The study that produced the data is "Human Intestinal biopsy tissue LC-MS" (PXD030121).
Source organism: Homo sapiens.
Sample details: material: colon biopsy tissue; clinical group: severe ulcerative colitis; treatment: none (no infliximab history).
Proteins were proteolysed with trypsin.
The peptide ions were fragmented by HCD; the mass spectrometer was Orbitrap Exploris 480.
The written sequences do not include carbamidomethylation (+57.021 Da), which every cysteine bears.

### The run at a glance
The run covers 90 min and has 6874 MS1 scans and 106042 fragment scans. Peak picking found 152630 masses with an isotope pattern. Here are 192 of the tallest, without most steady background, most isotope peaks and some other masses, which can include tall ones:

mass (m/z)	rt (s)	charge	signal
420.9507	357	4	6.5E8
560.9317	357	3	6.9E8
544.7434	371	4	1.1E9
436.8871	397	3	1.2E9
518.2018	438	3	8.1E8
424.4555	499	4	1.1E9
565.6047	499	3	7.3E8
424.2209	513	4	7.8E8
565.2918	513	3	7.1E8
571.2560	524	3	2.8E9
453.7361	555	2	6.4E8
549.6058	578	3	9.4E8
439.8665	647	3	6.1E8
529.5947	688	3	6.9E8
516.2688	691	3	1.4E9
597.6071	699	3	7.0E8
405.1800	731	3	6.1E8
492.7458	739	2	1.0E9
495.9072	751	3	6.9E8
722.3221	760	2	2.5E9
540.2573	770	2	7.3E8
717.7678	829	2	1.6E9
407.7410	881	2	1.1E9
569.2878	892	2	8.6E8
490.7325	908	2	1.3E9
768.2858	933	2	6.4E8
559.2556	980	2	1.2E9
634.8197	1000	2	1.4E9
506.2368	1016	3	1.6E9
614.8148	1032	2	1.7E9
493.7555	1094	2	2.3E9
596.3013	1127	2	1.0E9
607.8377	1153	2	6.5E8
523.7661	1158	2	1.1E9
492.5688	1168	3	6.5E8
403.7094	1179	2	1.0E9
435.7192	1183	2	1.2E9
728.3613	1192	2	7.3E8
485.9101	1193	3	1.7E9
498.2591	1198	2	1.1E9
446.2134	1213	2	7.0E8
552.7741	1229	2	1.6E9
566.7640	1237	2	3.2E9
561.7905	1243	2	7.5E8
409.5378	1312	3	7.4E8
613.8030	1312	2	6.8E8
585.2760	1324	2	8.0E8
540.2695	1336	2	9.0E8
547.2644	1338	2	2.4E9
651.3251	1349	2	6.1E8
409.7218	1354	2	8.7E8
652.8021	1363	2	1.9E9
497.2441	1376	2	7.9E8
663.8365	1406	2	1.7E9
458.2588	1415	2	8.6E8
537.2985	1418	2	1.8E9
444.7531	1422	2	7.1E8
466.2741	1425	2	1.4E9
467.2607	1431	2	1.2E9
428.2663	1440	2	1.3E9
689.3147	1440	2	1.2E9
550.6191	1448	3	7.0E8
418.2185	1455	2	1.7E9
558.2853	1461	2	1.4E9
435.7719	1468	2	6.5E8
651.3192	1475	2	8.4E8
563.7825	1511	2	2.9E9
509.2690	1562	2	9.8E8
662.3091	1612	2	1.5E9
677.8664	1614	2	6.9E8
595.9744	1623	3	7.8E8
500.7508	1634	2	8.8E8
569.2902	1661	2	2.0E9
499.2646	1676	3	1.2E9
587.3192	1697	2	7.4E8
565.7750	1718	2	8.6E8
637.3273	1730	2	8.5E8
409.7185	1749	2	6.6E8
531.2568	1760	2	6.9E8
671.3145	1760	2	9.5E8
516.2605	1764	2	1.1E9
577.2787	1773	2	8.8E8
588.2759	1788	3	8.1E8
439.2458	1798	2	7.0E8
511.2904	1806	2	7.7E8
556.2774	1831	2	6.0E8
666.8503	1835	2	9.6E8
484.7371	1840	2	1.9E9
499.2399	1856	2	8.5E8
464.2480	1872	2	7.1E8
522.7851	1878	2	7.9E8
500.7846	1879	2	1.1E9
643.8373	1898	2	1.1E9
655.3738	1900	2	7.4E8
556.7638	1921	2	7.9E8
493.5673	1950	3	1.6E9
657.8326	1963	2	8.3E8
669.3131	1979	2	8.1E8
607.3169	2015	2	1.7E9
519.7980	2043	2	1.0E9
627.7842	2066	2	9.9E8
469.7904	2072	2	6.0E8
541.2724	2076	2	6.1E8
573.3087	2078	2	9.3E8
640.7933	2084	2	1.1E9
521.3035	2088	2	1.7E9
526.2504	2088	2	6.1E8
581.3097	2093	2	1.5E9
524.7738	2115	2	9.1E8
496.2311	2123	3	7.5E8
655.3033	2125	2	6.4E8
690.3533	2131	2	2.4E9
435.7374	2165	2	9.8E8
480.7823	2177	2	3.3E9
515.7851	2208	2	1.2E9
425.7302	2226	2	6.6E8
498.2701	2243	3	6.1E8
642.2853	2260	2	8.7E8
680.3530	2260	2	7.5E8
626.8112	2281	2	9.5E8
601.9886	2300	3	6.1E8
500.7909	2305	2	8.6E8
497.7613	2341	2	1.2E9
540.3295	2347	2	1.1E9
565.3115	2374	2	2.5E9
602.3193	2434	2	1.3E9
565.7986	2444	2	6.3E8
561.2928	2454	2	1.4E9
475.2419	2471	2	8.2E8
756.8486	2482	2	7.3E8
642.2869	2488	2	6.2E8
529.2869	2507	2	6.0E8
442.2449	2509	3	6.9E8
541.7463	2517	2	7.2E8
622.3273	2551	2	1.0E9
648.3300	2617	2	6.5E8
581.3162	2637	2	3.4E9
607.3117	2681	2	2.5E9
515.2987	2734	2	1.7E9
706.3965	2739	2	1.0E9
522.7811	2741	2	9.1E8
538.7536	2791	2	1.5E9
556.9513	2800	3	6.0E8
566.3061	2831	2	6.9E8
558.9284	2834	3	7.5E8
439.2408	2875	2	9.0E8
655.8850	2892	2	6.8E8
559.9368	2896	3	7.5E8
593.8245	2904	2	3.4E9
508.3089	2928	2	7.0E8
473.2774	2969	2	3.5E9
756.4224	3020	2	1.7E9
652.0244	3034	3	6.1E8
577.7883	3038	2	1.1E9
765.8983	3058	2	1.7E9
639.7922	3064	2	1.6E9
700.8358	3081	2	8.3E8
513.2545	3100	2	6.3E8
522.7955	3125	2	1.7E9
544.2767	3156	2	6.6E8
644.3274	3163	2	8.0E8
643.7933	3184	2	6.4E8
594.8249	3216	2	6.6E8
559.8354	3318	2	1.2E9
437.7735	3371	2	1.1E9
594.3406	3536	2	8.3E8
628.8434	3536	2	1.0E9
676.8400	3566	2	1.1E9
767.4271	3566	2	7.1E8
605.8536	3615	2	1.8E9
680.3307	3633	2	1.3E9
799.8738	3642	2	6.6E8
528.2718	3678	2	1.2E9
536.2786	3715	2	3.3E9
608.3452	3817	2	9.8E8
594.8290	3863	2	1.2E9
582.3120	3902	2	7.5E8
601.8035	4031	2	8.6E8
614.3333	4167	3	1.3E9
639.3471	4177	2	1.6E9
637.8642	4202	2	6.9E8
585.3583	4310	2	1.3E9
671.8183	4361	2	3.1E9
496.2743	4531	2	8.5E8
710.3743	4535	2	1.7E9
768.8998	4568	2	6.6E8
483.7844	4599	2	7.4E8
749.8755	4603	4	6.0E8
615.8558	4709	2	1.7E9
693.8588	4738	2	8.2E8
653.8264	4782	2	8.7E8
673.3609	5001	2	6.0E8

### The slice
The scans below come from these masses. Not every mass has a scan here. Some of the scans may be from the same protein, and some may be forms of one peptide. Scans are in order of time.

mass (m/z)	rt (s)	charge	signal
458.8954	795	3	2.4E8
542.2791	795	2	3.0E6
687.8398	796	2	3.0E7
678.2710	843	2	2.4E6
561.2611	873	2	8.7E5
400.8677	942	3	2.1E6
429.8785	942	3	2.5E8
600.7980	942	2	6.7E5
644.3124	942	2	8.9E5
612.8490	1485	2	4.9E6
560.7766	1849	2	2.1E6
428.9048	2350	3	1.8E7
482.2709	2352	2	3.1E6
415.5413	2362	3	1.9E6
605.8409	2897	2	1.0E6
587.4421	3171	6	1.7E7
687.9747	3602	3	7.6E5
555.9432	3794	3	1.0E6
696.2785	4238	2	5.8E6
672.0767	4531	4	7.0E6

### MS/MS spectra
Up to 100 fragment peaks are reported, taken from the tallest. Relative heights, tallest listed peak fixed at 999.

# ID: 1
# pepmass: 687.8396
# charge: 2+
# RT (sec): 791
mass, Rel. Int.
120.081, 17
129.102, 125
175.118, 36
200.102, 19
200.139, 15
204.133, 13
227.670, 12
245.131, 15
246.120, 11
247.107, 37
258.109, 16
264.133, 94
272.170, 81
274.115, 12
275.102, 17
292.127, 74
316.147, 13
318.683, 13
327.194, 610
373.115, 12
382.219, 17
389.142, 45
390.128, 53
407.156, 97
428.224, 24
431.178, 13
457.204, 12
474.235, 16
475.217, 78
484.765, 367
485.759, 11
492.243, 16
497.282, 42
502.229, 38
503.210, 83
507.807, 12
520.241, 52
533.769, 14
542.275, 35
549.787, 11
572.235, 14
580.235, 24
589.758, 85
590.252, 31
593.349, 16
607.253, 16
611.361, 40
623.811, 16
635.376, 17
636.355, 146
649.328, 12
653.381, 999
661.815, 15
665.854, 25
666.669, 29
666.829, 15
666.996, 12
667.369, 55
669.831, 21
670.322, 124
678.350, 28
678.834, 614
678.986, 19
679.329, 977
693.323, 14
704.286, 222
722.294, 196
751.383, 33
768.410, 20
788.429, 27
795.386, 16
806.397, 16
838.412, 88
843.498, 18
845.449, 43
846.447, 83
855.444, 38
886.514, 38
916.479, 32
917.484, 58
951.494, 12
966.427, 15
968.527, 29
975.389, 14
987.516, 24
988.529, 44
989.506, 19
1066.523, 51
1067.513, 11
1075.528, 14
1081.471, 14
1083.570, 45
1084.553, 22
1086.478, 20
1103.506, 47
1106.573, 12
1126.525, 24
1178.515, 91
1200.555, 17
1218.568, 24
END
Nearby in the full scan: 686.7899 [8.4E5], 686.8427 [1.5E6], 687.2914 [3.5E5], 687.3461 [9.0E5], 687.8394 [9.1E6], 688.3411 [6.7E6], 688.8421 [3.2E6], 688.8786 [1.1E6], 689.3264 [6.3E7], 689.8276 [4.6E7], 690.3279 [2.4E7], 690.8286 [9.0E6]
Candidate peptides:
1) QYDISDPQRPR [99%]
Matched peaks: y1 at 175.118 | a2 at 264.133 | y2 at 272.170 | b2-H2O at 274.115 | b2-NH3 at 275.102 | b2 at 292.127 | internal DIS at 316.147 | y5-NH3(2+) at 318.683 | y5(2+) at 327.194 | internal PQR at 382.219 | b3-H2O at 389.142 | b3-NH3 at 390.128 | b3 at 407.156 | y7(2+) at 428.224 | internal DISD at 431.178 | y8(2+) at 484.765 | a4 at 492.243 | b4-H2O at 502.229 | b4-NH3 at 503.210 | b4 at 520.241 | y9-NH3(2+) at 533.769 | y9(2+) at 542.275 | b5-NH3 at 590.252 | y10(2+) at 623.811 | y5-NH3 at 636.355 | y5 at 653.381 | p-H2O(2+) at 678.834 | p-NH3(2+) at 679.329 | b6-H2O at 704.286 | b6 at 722.294 | y6-NH3 at 751.383 | y6 at 768.410 | y7-NH3 at 838.412 | y7 at 855.444 | y8-NH3 at 951.494 | y8 at 968.527 | y9-NH3 at 1066.523 | b9-NH3 at 1086.478 | b9 at 1103.506 | b10 at 1200.555

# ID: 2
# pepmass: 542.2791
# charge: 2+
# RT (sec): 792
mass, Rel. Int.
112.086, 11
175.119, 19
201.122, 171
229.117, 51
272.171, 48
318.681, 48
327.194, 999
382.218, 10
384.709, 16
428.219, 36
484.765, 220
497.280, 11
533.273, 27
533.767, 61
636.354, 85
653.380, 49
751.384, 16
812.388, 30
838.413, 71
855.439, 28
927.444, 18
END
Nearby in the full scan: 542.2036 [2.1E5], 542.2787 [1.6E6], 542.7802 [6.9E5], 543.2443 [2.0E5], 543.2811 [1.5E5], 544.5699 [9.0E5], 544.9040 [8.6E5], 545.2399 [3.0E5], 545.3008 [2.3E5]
Against scan 1, the neutral mass is about 291.12 Da lighter. The two peak together, so the shorter may have broken off the longer in the ion source. Recurring here: that scan's y1, y2, y5, y5(2+), y7, y7(2+) and y8(2+). Shifted by that mass: scan 1's b4 to 229.117 (b2 here), b9 to 812.388 (b7 here).
Candidate peptides:
1) DISDPQRPR [99%]
Matched peaks: immonium R-NH3 at 112.086 | y1 at 175.119 | a2 at 201.122 | b2 at 229.117 | y2 at 272.171 | y5-NH3(2+) at 318.681 | y5(2+) at 327.194 | internal PQR at 382.218 | y6(2+) at 384.709 | y7(2+) at 428.219 | y8(2+) at 484.765 | p-H2O(2+) at 533.273 | p-NH3(2+) at 533.767 | y5-NH3 at 636.354 | y5 at 653.380 | y6-NH3 at 751.384 | b7 at 812.388 | y7-NH3 at 838.413 | y7 at 855.439

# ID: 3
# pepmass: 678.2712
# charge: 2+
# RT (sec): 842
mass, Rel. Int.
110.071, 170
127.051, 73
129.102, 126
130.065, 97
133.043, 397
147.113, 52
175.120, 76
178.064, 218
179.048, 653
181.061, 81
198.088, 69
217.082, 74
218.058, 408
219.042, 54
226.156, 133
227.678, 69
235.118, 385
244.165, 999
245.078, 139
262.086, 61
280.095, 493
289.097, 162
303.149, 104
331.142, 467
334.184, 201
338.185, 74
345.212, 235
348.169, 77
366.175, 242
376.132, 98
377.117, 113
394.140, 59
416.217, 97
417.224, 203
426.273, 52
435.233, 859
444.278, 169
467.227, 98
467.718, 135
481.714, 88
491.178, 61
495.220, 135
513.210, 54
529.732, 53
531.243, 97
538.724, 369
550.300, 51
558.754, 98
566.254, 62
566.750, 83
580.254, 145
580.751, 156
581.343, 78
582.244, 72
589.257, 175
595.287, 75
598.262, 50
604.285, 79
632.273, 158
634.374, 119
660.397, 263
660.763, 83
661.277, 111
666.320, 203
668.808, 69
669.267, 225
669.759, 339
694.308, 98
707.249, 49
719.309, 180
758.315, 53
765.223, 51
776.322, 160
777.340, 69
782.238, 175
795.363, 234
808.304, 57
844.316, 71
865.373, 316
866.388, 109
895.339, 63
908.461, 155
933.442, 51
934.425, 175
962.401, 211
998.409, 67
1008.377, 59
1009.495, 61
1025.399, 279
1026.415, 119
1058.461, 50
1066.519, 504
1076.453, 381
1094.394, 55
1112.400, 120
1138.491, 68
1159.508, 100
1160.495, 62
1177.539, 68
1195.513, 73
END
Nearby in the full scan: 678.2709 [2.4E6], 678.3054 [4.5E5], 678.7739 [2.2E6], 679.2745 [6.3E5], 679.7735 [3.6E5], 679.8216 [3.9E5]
Candidate peptides:
1) DELHHSGWNTC [99%]
Matched peaks: immonium H at 110.071 | immonium C(cam) at 133.043 | y1 at 179.048 | a2 at 217.082 | b2 at 245.078 | y2-H2O at 262.086 | y2 at 280.095 | internal SGW at 331.142 | y3-H2O at 376.132 | y3-NH3 at 377.117 | y3 at 394.140 | a4 at 467.227 | b8(2+) at 481.714 | y8-NH3(2+) at 491.178 | b4 at 495.220 | b9-H2O(2+) at 529.732 | b9(2+) at 538.724 | b10-H2O(2+) at 580.254 | b10-NH3(2+) at 580.751 | b10(2+) at 589.257 | a5 at 604.285 | b5 at 632.273 | p-H2O(2+) at 669.267 | p-NH3(2+) at 669.759 | y6-NH3 at 707.249 | b6 at 719.309 | b7-H2O at 758.315 | b7 at 776.322 | y7-NH3 at 844.316 | b8 at 962.401 | y8 at 998.409 | b9-H2O at 1058.461 | b9 at 1076.453 | b10-H2O at 1159.508 | b10-NH3 at 1160.495

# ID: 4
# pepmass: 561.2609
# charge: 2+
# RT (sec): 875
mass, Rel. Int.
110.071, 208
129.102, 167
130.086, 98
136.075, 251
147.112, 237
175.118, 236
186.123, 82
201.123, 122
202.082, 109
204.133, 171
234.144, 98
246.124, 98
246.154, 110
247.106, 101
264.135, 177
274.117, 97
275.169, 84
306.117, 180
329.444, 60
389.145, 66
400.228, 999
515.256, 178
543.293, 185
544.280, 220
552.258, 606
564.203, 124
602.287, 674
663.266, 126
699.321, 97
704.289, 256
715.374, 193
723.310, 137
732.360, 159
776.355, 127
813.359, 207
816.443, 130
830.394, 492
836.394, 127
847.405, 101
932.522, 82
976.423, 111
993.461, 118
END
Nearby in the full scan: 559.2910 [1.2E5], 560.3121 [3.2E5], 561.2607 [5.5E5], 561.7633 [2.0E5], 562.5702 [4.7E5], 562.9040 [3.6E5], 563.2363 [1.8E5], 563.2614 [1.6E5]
Against scan 1, the neutral mass is about 253.16 Da lighter. Shared peaks include that scan's y1. Shifted by that mass: scan 1's y5 to 400.228 (y3 here), y6 to 515.256 (y4 here), y7 to 602.287 (y5 here), y8 to 715.374 (y6 here).
Candidate peptides:
1) QYDISDPQR [99%]
Matched peaks: immonium Y at 136.075 | y1 at 175.118 | internal IS at 201.123 | a2 at 264.135 | b2-H2O at 274.117 | b3-H2O at 389.145 | y3 at 400.228 | y4 at 515.256 | p-H2O(2+) at 552.258 | y5 at 602.287 | b6-H2O at 704.289 | y6 at 715.374 | y7 at 830.394 | y8 at 993.461

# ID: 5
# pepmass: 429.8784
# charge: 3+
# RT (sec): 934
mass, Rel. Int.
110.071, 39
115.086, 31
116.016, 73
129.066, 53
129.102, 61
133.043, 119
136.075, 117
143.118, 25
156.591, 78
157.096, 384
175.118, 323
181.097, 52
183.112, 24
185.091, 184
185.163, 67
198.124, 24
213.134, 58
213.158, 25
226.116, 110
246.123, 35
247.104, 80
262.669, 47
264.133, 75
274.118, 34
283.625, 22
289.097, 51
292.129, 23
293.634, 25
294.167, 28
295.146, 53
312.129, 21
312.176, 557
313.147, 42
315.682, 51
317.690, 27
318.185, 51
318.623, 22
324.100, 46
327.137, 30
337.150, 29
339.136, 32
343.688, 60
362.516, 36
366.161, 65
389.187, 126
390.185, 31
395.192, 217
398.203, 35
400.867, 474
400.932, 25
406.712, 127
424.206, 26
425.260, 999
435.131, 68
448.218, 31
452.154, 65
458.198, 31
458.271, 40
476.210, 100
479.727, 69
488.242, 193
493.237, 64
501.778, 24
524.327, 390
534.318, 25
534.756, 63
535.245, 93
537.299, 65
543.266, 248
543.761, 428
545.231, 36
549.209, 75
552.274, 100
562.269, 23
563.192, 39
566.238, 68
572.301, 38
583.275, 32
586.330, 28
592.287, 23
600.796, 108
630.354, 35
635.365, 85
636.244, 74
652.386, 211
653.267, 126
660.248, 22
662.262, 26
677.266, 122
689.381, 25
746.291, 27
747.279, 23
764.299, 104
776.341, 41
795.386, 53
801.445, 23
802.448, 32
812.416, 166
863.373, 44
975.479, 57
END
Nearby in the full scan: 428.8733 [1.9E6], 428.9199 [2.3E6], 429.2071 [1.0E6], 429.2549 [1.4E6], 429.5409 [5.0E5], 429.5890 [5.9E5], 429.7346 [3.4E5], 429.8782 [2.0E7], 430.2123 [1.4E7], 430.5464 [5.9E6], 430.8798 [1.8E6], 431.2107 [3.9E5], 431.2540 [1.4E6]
Candidate peptides:
1) SPQYCQVIHR [99%]
Matched peaks: immonium H at 110.071 | immonium C(cam) at 133.043 | immonium Y at 136.075 | y2(2+) at 156.591 | a2 at 157.096 | y1 at 175.118 | b2 at 185.091 | internal VI-CO at 185.163 | internal PQ-CO at 198.124 | y3(2+) at 213.134 | internal VI at 213.158 | internal PQ at 226.116 | y4(2+) at 262.669 | internal QY-CO at 264.133 | internal CQ at 289.097 | internal QY at 292.129 | y2-H2O at 294.167 | y2-NH3 at 295.146 | y2 at 312.176 | b3 at 313.147 | y5-NH3(2+) at 318.185 | internal YC at 324.100 | y6-NH3(2+) at 398.203 | y9(3+) at 400.867 | y6(2+) at 406.712 | p-NH3(3+) at 424.206 | y3 at 425.260 | a4 at 448.218 | b4-H2O at 458.198 | b4 at 476.210 | y7-NH3(2+) at 479.727 | y7(2+) at 488.242 | y4 at 524.327 | y8-NH3(2+) at 543.761 | internal PQYC at 549.209 | y8(2+) at 552.274 | y9-NH3(2+) at 592.287 | y9(2+) at 600.796 | y5-NH3 at 635.365 | b5 at 636.244 | y5 at 652.386 | internal PQYCQ at 677.266 | b6-H2O at 746.291 | b6-NH3 at 747.279 | b6 at 764.299 | internal PQYCQV at 776.341 | y6-NH3 at 795.386 | y6 at 812.416 | b7 at 863.373 | y7 at 975.479

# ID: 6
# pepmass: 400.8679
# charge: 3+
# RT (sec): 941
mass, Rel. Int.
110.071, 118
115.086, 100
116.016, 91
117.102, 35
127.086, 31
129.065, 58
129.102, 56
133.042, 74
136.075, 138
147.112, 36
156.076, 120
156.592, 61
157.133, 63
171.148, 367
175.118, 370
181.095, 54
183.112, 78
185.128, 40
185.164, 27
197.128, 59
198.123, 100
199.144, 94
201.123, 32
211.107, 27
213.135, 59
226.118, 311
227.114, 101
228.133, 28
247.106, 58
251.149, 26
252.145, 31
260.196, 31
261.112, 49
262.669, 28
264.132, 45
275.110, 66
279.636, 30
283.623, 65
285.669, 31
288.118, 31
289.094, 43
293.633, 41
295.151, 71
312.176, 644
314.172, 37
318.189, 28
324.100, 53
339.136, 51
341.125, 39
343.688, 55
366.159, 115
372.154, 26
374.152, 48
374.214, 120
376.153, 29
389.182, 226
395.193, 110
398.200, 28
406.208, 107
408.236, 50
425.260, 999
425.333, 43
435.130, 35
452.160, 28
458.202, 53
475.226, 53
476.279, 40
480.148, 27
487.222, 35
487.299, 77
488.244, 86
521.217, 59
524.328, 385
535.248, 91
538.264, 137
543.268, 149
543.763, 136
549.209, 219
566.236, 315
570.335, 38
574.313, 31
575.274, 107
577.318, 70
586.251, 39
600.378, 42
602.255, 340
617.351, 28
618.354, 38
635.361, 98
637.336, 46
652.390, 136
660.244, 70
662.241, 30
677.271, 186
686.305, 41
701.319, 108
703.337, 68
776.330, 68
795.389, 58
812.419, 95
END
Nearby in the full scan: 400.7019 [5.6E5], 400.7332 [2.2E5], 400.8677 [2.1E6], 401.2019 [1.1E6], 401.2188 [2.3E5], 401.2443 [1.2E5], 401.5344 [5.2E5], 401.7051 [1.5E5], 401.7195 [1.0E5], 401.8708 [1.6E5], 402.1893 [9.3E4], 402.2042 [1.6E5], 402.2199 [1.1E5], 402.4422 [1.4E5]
Relative to scan 5, the neutral mass is about 87.03 Da lighter. The two peak together, so the shorter may have broken off the longer in the ion source. Shared peaks include scan 5's y2(2+), y3, y3(2+), y4, y4(2+), y5, y6 and y7(2+). Shifted by that mass: scan 5's b3 to 226.118 (b2 here), b4 to 389.182 (b3 here), b5 to 549.209 (b4 here), b6 to 677.271 (b5 here), b7 to 776.330 (b6 here).
Candidate peptides:
1) PQYCQVIHR [99%]
Matched peaks: immonium H at 110.071 | immonium C(cam) at 133.042 | immonium Y at 136.075 | y2(2+) at 156.592 | y1 at 175.118 | a2 at 198.123 | y3(2+) at 213.135 | b2 at 226.118 | internal QV at 228.133 | internal IH at 251.149 | y4(2+) at 262.669 | internal CQ at 289.094 | y2-NH3 at 295.151 | y2 at 312.176 | y5-NH3(2+) at 318.189 | internal YC at 324.100 | b3-NH3 at 372.154 | b3 at 389.182 | p-NH3(3+) at 395.193 | y6-NH3(2+) at 398.200 | y3-NH3 at 408.236 | y3 at 425.260 | internal QYC at 452.160 | y7(2+) at 488.244 | a4 at 521.217 | y4 at 524.328 | y8-NH3(2+) at 543.763 | b4 at 549.209 | y5-NH3 at 635.361 | y5 at 652.390 | b5-NH3 at 660.244 | b5 at 677.271 | b6 at 776.330 | y6-NH3 at 795.389 | y6 at 812.419

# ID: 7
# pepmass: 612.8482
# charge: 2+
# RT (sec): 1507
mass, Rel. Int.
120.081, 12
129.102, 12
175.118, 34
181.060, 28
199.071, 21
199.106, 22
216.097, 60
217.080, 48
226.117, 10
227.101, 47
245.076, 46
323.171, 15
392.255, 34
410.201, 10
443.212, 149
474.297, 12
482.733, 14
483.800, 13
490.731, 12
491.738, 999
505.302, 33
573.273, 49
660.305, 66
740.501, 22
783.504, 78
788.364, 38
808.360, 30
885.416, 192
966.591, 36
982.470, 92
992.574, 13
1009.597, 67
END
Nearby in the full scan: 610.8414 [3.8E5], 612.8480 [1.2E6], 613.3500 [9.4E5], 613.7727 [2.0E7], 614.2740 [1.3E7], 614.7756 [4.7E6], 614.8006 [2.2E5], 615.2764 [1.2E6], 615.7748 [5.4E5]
Candidate peptides:
1) SQPEPLVVK(carb)GK [30%]
2) SQPEPLVVKGK(carb) [5%]
Matched peaks for the leading candidate: y1-H2O at 129.102 | b2-NH3 at 199.071 | b2 at 216.097 | y7(2+) at 392.255 | y4 at 474.297 | y9(2+) at 505.302 | y7 at 783.504 | y9-NH3 at 992.574 | y9 at 1009.597

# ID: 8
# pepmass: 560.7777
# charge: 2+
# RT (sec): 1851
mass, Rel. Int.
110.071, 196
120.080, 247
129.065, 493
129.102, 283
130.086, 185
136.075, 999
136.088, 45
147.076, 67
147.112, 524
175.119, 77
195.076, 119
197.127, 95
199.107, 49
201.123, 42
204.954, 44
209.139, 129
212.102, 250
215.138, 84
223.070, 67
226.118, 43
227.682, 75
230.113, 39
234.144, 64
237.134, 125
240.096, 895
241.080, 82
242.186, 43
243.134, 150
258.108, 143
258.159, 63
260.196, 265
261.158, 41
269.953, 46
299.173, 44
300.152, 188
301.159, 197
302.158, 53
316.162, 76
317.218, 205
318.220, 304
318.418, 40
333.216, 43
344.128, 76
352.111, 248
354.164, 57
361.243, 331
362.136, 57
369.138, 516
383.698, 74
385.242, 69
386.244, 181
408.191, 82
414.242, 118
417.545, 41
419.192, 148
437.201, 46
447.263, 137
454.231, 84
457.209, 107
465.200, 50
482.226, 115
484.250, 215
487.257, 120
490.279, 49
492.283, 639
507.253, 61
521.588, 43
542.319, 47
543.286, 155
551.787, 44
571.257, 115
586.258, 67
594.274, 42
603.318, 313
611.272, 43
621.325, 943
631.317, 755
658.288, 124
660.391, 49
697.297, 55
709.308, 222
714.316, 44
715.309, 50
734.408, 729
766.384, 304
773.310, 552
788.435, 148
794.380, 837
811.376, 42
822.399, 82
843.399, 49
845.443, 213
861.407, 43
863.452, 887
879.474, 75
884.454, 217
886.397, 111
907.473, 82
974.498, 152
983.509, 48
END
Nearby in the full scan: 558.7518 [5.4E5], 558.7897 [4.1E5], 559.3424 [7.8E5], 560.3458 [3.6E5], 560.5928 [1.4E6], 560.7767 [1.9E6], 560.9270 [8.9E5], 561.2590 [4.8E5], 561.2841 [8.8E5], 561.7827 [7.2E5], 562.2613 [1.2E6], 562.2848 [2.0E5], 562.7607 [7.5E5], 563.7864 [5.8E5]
Candidate peptides:
1) EQELEMTIK [99%]
Matched peaks: y1-H2O at 129.102 | y1-NH3 at 130.086 | y1 at 147.112 | a2 at 230.113 | b2-H2O at 240.096 | b2-NH3 at 241.080 | y2-H2O at 242.186 | b2 at 258.108 | y2 at 260.196 | y5-H2O(2+) at 302.158 | internal EMT-H2O at 344.128 | y3 at 361.243 | internal EMT at 362.136 | b3-H2O at 369.138 | b4-H2O at 482.226 | y8-H2O(2+) at 487.257 | y4 at 492.283 | y5-H2O at 603.318 | y5 at 621.325 | y6 at 734.408 | y7-H2O at 845.443 | y7 at 863.452

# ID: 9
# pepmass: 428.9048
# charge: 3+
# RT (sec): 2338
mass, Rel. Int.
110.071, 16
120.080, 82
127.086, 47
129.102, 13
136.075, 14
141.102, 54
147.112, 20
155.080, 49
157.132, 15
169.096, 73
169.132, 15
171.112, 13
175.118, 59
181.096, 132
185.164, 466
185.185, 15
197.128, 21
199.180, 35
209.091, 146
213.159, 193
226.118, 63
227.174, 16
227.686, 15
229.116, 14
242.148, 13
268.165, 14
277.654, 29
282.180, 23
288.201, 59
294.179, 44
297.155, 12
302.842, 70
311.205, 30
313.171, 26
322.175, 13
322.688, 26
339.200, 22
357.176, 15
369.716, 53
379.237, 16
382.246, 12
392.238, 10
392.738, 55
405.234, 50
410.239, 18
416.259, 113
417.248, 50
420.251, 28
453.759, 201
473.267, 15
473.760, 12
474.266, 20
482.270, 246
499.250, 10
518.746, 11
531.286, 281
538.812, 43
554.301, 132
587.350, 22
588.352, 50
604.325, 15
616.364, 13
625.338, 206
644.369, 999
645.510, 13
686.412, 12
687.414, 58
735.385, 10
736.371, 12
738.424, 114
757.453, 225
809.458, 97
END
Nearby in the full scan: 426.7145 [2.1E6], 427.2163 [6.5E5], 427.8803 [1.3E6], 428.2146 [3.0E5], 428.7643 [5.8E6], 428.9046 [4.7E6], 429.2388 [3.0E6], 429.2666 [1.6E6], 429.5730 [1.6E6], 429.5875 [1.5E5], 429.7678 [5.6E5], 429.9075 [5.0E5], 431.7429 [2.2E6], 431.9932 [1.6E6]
Candidate peptides:
1) (pyro)-EPLGPALAHELR [75%]
Matched peaks: immonium H at 110.071 | y1 at 175.118 | a2 at 181.096 | b2 at 209.091 | internal GPA at 226.118 | internal PLG at 268.165 | y4(2+) at 277.654 | internal PAL at 282.180 | y2 at 288.201 | a3 at 294.179 | y5(2+) at 313.171 | b3 at 322.175 | internal LGPA at 339.200 | y6(2+) at 369.716 | y7(2+) at 405.234 | y3 at 417.248 | y8(2+) at 453.759 | y9-H2O(2+) at 473.267 | y9-NH3(2+) at 473.760 | y9(2+) at 482.270 | b10(2+) at 499.250 | y10(2+) at 538.812 | y4 at 554.301 | y5 at 625.338 | y6 at 738.424 | y7 at 809.458

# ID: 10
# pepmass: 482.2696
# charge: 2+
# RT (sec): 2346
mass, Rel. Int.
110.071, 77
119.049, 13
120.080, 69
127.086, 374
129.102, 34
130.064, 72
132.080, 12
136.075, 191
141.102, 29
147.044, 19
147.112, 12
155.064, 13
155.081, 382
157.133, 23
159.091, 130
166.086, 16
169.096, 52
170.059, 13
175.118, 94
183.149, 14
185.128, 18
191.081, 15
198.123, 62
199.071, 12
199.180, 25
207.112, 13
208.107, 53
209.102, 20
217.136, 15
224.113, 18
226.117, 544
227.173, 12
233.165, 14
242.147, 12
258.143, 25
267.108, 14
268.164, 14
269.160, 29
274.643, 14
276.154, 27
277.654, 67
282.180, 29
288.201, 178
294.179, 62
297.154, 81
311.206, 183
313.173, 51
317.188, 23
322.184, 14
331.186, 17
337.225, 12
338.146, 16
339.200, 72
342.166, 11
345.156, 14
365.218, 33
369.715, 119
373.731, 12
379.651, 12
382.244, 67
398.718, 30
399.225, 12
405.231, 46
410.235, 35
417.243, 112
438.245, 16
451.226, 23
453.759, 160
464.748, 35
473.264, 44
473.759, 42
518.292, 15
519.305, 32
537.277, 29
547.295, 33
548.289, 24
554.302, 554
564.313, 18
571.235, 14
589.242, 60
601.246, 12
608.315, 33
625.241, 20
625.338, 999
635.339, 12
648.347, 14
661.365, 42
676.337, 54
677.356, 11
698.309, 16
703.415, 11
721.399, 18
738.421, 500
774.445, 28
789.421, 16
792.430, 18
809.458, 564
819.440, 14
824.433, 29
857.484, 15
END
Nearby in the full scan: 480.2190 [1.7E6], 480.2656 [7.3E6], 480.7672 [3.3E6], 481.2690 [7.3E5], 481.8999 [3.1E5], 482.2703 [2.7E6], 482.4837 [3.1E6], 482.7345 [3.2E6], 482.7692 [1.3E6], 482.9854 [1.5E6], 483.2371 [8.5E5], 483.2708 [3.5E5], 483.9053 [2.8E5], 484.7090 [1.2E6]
Candidate peptides:
1) GPALAHELR [99%]
Matched peaks: immonium H at 110.071 | a2 at 127.086 | internal PA-CO at 141.102 | b2 at 155.081 | internal AL-CO at 157.133 | internal PA at 169.096 | y1 at 175.118 | internal AL at 185.128 | a3 at 198.123 | b3-H2O at 208.107 | internal AH at 209.102 | b3 at 226.117 | internal HE at 267.108 | y4(2+) at 277.654 | internal PAL at 282.180 | y2 at 288.201 | a4 at 311.206 | y5(2+) at 313.173 | internal LAH at 322.184 | internal AHE at 338.146 | b4 at 339.200 | y6(2+) at 369.715 | a5 at 382.244 | y7(2+) at 405.231 | b5 at 410.235 | y3 at 417.243 | internal LAHE at 451.226 | y8(2+) at 453.759 | p-H2O(2+) at 473.264 | p-NH3(2+) at 473.759 | a6 at 519.305 | y4-NH3 at 537.277 | b6 at 547.295 | y4 at 554.302 | y5-NH3 at 608.315 | y5 at 625.338 | a7 at 648.347 | b7 at 676.337 | y6-NH3 at 721.399 | y6 at 738.421 | b8 at 789.421 | y7-NH3 at 792.430 | y7 at 809.458

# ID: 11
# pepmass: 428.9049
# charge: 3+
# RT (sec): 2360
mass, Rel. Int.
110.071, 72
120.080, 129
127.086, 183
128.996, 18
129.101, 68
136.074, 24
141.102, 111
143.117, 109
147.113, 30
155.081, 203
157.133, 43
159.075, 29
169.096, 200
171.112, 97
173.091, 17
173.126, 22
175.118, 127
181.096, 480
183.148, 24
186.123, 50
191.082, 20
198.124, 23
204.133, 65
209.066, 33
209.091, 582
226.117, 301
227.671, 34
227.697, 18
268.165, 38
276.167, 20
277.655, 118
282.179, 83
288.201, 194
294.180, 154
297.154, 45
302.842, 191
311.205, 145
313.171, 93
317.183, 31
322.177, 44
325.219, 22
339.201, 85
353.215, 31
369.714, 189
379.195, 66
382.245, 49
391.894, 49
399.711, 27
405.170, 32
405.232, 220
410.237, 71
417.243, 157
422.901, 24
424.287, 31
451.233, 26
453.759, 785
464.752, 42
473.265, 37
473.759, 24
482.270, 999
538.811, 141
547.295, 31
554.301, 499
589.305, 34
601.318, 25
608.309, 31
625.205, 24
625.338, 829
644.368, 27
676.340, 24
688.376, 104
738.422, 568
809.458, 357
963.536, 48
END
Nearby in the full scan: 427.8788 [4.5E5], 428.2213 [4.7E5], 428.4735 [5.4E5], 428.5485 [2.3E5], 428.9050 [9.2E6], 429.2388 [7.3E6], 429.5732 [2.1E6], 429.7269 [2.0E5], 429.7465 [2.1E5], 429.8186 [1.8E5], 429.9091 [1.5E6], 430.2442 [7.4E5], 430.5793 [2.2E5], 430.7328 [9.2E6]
Against scan 10, the neutral mass is about 321.17 Da heavier. Shared peaks include that scan's y4(2+), y5, y5(2+), y6, y6(2+), y7, y7(2+) and y8(2+).
Candidate peptides:
1) (pyro)-EPLGPALAHELR [75%]
Matched peaks: immonium H at 110.071 | internal GP-CO at 127.086 | internal PA-CO at 141.102 | internal LG-CO at 143.117 | internal GP at 155.081 | internal PA at 169.096 | internal LG at 171.112 | y1 at 175.118 | a2 at 181.096 | b2-H2O at 191.082 | b2 at 209.091 | internal GPA at 226.117 | internal PLG at 268.165 | y4(2+) at 277.655 | internal PAL at 282.179 | y2 at 288.201 | a3 at 294.180 | y5(2+) at 313.171 | b3 at 322.177 | internal LGPA at 339.201 | internal PALA at 353.215 | y6(2+) at 369.714 | b4 at 379.195 | y11(3+) at 391.894 | y7(2+) at 405.232 | y3 at 417.243 | p-H2O(3+) at 422.901 | y8(2+) at 453.759 | y9-H2O(2+) at 473.265 | y9-NH3(2+) at 473.759 | y9(2+) at 482.270 | y10(2+) at 538.811 | y4 at 554.301 | y5-NH3 at 608.309 | y5 at 625.338 | y6 at 738.422 | y7 at 809.458 | y9 at 963.536

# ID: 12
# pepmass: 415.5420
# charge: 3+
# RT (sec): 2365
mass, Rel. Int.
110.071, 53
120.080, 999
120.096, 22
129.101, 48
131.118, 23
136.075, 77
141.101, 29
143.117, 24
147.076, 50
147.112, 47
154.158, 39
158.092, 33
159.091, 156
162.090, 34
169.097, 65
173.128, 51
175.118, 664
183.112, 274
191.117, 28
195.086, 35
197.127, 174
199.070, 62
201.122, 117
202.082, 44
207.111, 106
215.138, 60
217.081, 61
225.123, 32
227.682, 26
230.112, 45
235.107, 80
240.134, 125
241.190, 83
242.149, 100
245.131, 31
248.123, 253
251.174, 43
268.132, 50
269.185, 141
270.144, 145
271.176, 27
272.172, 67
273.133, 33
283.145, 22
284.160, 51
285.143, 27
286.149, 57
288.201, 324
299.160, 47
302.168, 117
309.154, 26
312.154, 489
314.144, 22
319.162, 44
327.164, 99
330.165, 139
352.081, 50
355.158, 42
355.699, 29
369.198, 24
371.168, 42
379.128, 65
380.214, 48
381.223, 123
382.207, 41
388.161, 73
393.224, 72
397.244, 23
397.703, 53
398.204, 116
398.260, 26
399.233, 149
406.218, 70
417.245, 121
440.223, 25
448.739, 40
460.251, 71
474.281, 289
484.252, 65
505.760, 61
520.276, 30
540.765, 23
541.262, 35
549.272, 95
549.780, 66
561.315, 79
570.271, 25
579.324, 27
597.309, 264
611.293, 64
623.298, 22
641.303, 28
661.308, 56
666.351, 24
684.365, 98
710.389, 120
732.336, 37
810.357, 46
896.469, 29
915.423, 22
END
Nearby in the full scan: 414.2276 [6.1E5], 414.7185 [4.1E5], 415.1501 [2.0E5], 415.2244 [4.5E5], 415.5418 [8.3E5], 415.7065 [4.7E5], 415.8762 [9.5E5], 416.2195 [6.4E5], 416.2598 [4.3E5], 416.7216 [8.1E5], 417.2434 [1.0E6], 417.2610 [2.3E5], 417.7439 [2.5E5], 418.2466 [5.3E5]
Candidate peptides:
1) FSNWLHGDLR [99%]
Matched peaks: immonium H at 110.071 | immonium F at 120.080 | y1-NH3 at 158.092 | immonium W at 159.091 | y1 at 175.118 | a2 at 207.111 | b2 at 235.107 | y2-NH3 at 271.176 | y2 at 288.201 | y5(2+) at 299.160 | y6(2+) at 355.699 | internal SNW at 388.161 | y7-NH3(2+) at 440.223 | y7(2+) at 448.739 | y4 at 460.251 | y8(2+) at 505.760 | y9-NH3(2+) at 540.765 | y9(2+) at 549.272 | y5 at 597.309 | y6 at 710.389 | y7 at 896.469

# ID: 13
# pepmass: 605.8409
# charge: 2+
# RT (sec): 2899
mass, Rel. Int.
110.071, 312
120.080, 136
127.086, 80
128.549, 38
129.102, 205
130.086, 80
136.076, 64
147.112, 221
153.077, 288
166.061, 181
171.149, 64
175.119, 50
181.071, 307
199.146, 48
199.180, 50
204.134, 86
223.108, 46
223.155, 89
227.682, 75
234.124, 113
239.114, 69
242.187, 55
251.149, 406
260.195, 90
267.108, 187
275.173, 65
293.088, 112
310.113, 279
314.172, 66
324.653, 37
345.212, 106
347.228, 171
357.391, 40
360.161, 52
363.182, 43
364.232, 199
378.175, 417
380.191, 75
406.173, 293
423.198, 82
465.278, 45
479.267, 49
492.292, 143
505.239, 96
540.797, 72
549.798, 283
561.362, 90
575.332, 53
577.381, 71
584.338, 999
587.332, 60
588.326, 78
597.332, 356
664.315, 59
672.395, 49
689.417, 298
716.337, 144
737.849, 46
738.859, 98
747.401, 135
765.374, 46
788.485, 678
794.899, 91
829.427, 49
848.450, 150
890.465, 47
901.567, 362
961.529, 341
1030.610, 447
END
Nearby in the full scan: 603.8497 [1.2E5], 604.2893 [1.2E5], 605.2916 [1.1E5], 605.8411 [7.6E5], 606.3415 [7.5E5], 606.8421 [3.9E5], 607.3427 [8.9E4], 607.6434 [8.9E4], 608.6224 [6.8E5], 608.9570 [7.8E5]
Candidate peptides:
1) (carb)-HEIVQTLSLK [90%]
Matched peaks: immonium H at 110.071 | y1-H2O at 129.102 | y1-NH3 at 130.086 | y1 at 147.112 | a1 at 153.077 | b1 at 181.071 | y2-H2O at 242.187 | y2 at 260.195 | b2 at 310.113 | y6(2+) at 345.212 | y3 at 347.228 | b3 at 423.198 | y5 at 561.362 | p-NH3(2+) at 597.332 | y6-NH3 at 672.395 | y6 at 689.417 | y7 at 788.485 | y8 at 901.567 | y9 at 1030.610

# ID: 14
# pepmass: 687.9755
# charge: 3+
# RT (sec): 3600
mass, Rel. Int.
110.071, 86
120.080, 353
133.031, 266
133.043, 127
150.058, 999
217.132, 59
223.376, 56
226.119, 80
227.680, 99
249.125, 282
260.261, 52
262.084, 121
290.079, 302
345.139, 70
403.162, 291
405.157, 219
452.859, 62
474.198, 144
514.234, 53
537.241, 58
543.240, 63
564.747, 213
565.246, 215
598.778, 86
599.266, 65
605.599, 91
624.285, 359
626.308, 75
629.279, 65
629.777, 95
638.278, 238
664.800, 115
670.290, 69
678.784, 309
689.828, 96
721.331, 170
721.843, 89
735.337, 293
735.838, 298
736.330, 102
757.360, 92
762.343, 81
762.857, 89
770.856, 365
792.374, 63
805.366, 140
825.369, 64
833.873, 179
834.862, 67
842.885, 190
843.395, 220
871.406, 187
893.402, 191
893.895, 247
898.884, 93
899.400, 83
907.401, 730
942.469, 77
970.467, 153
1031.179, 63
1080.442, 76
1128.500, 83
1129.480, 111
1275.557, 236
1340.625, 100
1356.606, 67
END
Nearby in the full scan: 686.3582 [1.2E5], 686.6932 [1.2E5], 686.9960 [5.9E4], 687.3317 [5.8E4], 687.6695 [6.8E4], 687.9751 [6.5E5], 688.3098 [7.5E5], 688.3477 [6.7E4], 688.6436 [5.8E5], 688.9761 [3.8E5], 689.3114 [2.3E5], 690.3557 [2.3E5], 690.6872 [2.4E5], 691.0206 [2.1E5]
Candidate peptides:
1) CELAFLHTSHCLASGEVM [99%]
Matched peaks: immonium H at 110.071 | immonium F at 120.080 | a1 at 133.043 | y1 at 150.058 | y2 at 249.125 | a2 at 262.084 | b2 at 290.079 | internal ASGE at 345.139 | b3 at 403.162 | b4 at 474.198 | b10(2+) at 598.778 | y12(2+) at 664.800 | b11(2+) at 678.784 | y13(2+) at 721.331 | b12(2+) at 735.337 | b12(2+) 13C at 735.838 | b13(2+) at 770.856 | b14-H2O(2+) at 805.366 | b15-H2O(2+) at 833.873 | b15(2+) at 842.885 | b7 at 871.406 | b16(2+) at 907.401

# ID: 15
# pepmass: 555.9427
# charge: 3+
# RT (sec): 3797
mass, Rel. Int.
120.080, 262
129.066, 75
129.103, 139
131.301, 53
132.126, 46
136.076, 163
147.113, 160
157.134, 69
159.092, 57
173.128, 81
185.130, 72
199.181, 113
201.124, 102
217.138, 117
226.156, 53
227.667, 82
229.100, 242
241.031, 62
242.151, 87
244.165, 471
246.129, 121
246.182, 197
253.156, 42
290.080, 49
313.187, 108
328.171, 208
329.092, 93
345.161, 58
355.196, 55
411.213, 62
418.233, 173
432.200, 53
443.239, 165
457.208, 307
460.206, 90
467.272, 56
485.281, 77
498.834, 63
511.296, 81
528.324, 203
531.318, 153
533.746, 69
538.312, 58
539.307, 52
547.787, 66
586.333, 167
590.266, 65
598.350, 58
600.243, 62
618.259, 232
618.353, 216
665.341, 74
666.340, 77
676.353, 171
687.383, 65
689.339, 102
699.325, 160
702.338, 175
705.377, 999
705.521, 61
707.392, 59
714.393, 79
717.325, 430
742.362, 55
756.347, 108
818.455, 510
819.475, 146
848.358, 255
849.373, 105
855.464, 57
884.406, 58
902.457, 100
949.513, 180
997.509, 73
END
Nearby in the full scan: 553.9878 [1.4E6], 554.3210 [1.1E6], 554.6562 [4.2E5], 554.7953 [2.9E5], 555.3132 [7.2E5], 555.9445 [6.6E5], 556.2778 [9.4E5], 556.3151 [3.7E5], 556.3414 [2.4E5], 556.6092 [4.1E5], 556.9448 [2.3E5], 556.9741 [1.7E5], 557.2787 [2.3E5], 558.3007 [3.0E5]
Candidate peptides:
1) CLASGEVMISSLGDVK [99%]
Matched peaks: y1-H2O at 129.103 | y1 at 147.113 | a2 at 246.129 | y2 at 246.182 | b3 at 345.161 | y4 at 418.233 | y5 at 531.318 | a6 at 590.266 | b6-H2O at 600.243 | b6 at 618.259 | y6 at 618.353 | b7-H2O at 699.325 | y7 at 705.377 | b7 at 717.325 | y8 at 818.455 | b8 at 848.358 | y9 at 949.513

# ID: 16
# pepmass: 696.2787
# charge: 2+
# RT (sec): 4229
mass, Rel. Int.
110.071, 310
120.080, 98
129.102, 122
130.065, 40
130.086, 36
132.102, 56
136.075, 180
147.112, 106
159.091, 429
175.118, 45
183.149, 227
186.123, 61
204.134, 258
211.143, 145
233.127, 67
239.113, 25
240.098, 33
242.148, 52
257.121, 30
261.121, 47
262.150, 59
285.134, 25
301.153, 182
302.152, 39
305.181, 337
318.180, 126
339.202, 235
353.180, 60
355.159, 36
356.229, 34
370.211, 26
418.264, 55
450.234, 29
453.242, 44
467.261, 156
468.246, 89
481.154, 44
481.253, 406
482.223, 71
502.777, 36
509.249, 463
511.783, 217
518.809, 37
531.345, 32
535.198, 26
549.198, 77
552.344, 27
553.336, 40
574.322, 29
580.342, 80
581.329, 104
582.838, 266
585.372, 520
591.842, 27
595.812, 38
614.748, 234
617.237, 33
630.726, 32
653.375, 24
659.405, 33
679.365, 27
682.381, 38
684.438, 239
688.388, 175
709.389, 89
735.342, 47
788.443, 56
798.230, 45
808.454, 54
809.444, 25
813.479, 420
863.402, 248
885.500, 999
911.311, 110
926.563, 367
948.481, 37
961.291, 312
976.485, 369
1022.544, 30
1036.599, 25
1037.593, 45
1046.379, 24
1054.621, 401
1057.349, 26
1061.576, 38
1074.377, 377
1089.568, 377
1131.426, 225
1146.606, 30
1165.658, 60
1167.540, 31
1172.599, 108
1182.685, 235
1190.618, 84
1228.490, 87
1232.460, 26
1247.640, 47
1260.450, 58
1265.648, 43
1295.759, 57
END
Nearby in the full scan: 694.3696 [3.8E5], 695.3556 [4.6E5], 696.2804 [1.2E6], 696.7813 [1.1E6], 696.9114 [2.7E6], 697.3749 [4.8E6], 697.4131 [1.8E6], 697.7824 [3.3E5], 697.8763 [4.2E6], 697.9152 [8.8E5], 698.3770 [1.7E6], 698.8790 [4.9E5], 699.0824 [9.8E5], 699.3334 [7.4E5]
Candidate peptides:
1) YPGGDCSSDIWI with a sodium ion in place of a proton (+21.982 Da) (unlocalised) [40%]
Matched peaks: y1 at 132.102 | immonium Y at 136.075 | immonium W at 159.091 | a2 at 233.127 | b2 at 261.121 | y2 at 318.180 | b9 at 961.291 | a10 at 1046.379 | b10 at 1074.377 | y10 at 1131.426 | y11 at 1228.490 | a11 at 1232.460 | b11 at 1260.450

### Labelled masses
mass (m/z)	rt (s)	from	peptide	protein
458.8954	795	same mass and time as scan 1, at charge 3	QYDISDPQRPR	SELENBP1
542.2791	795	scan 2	DISDPQRPR	SELENBP1
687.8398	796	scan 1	QYDISDPQRPR	SELENBP1
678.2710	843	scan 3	DELHHSGWNTC	SELENBP1
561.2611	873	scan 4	QYDISDPQR	SELENBP1
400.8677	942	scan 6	PQYCQVIHR	SELENBP1
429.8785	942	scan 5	SPQYCQVIHR	SELENBP1
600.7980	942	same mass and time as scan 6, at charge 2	PQYCQVIHR	SELENBP1
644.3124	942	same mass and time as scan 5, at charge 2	SPQYCQVIHR	SELENBP1
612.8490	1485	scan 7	SQPEPLVVK(carb)GK (only a guess)	SELENBP1, if the peptide is right
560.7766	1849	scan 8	EQELEMTIK	GOLGA4
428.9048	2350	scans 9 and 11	(pyro)-EPLGPALAHELR (uncertain)	SELENBP1, if the peptide is right
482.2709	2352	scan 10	GPALAHELR	SELENBP1
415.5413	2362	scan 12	FSNWLHGDLR	SELENBP1
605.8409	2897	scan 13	(carb)-HEIVQTLSLK	SELENBP1
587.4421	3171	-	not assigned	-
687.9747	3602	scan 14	CELAFLHTSHCLASGEVM	SELENBP1
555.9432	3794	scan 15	CLASGEVMISSLGDVK	SELENBP1
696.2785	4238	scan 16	YPGGDCSSDIWI with a sodium ion in place of a proton (+21.982 Da) (unlocalised) (only a guess)	SELENBP1, if the peptide is right
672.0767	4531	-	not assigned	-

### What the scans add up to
- Scans 1, 2, 3, 4, 5, 6, 10, 12, 13, 14 and 15: 11 peptides of Methanethiol oxidase (SELENBP1, Q13228). These scans cover residues 53-62, 70-80, 131-156, 236-245, 324-344 and 452-460 of its 472 residues. Scans 7, 9, 11 and 16 may belong here too.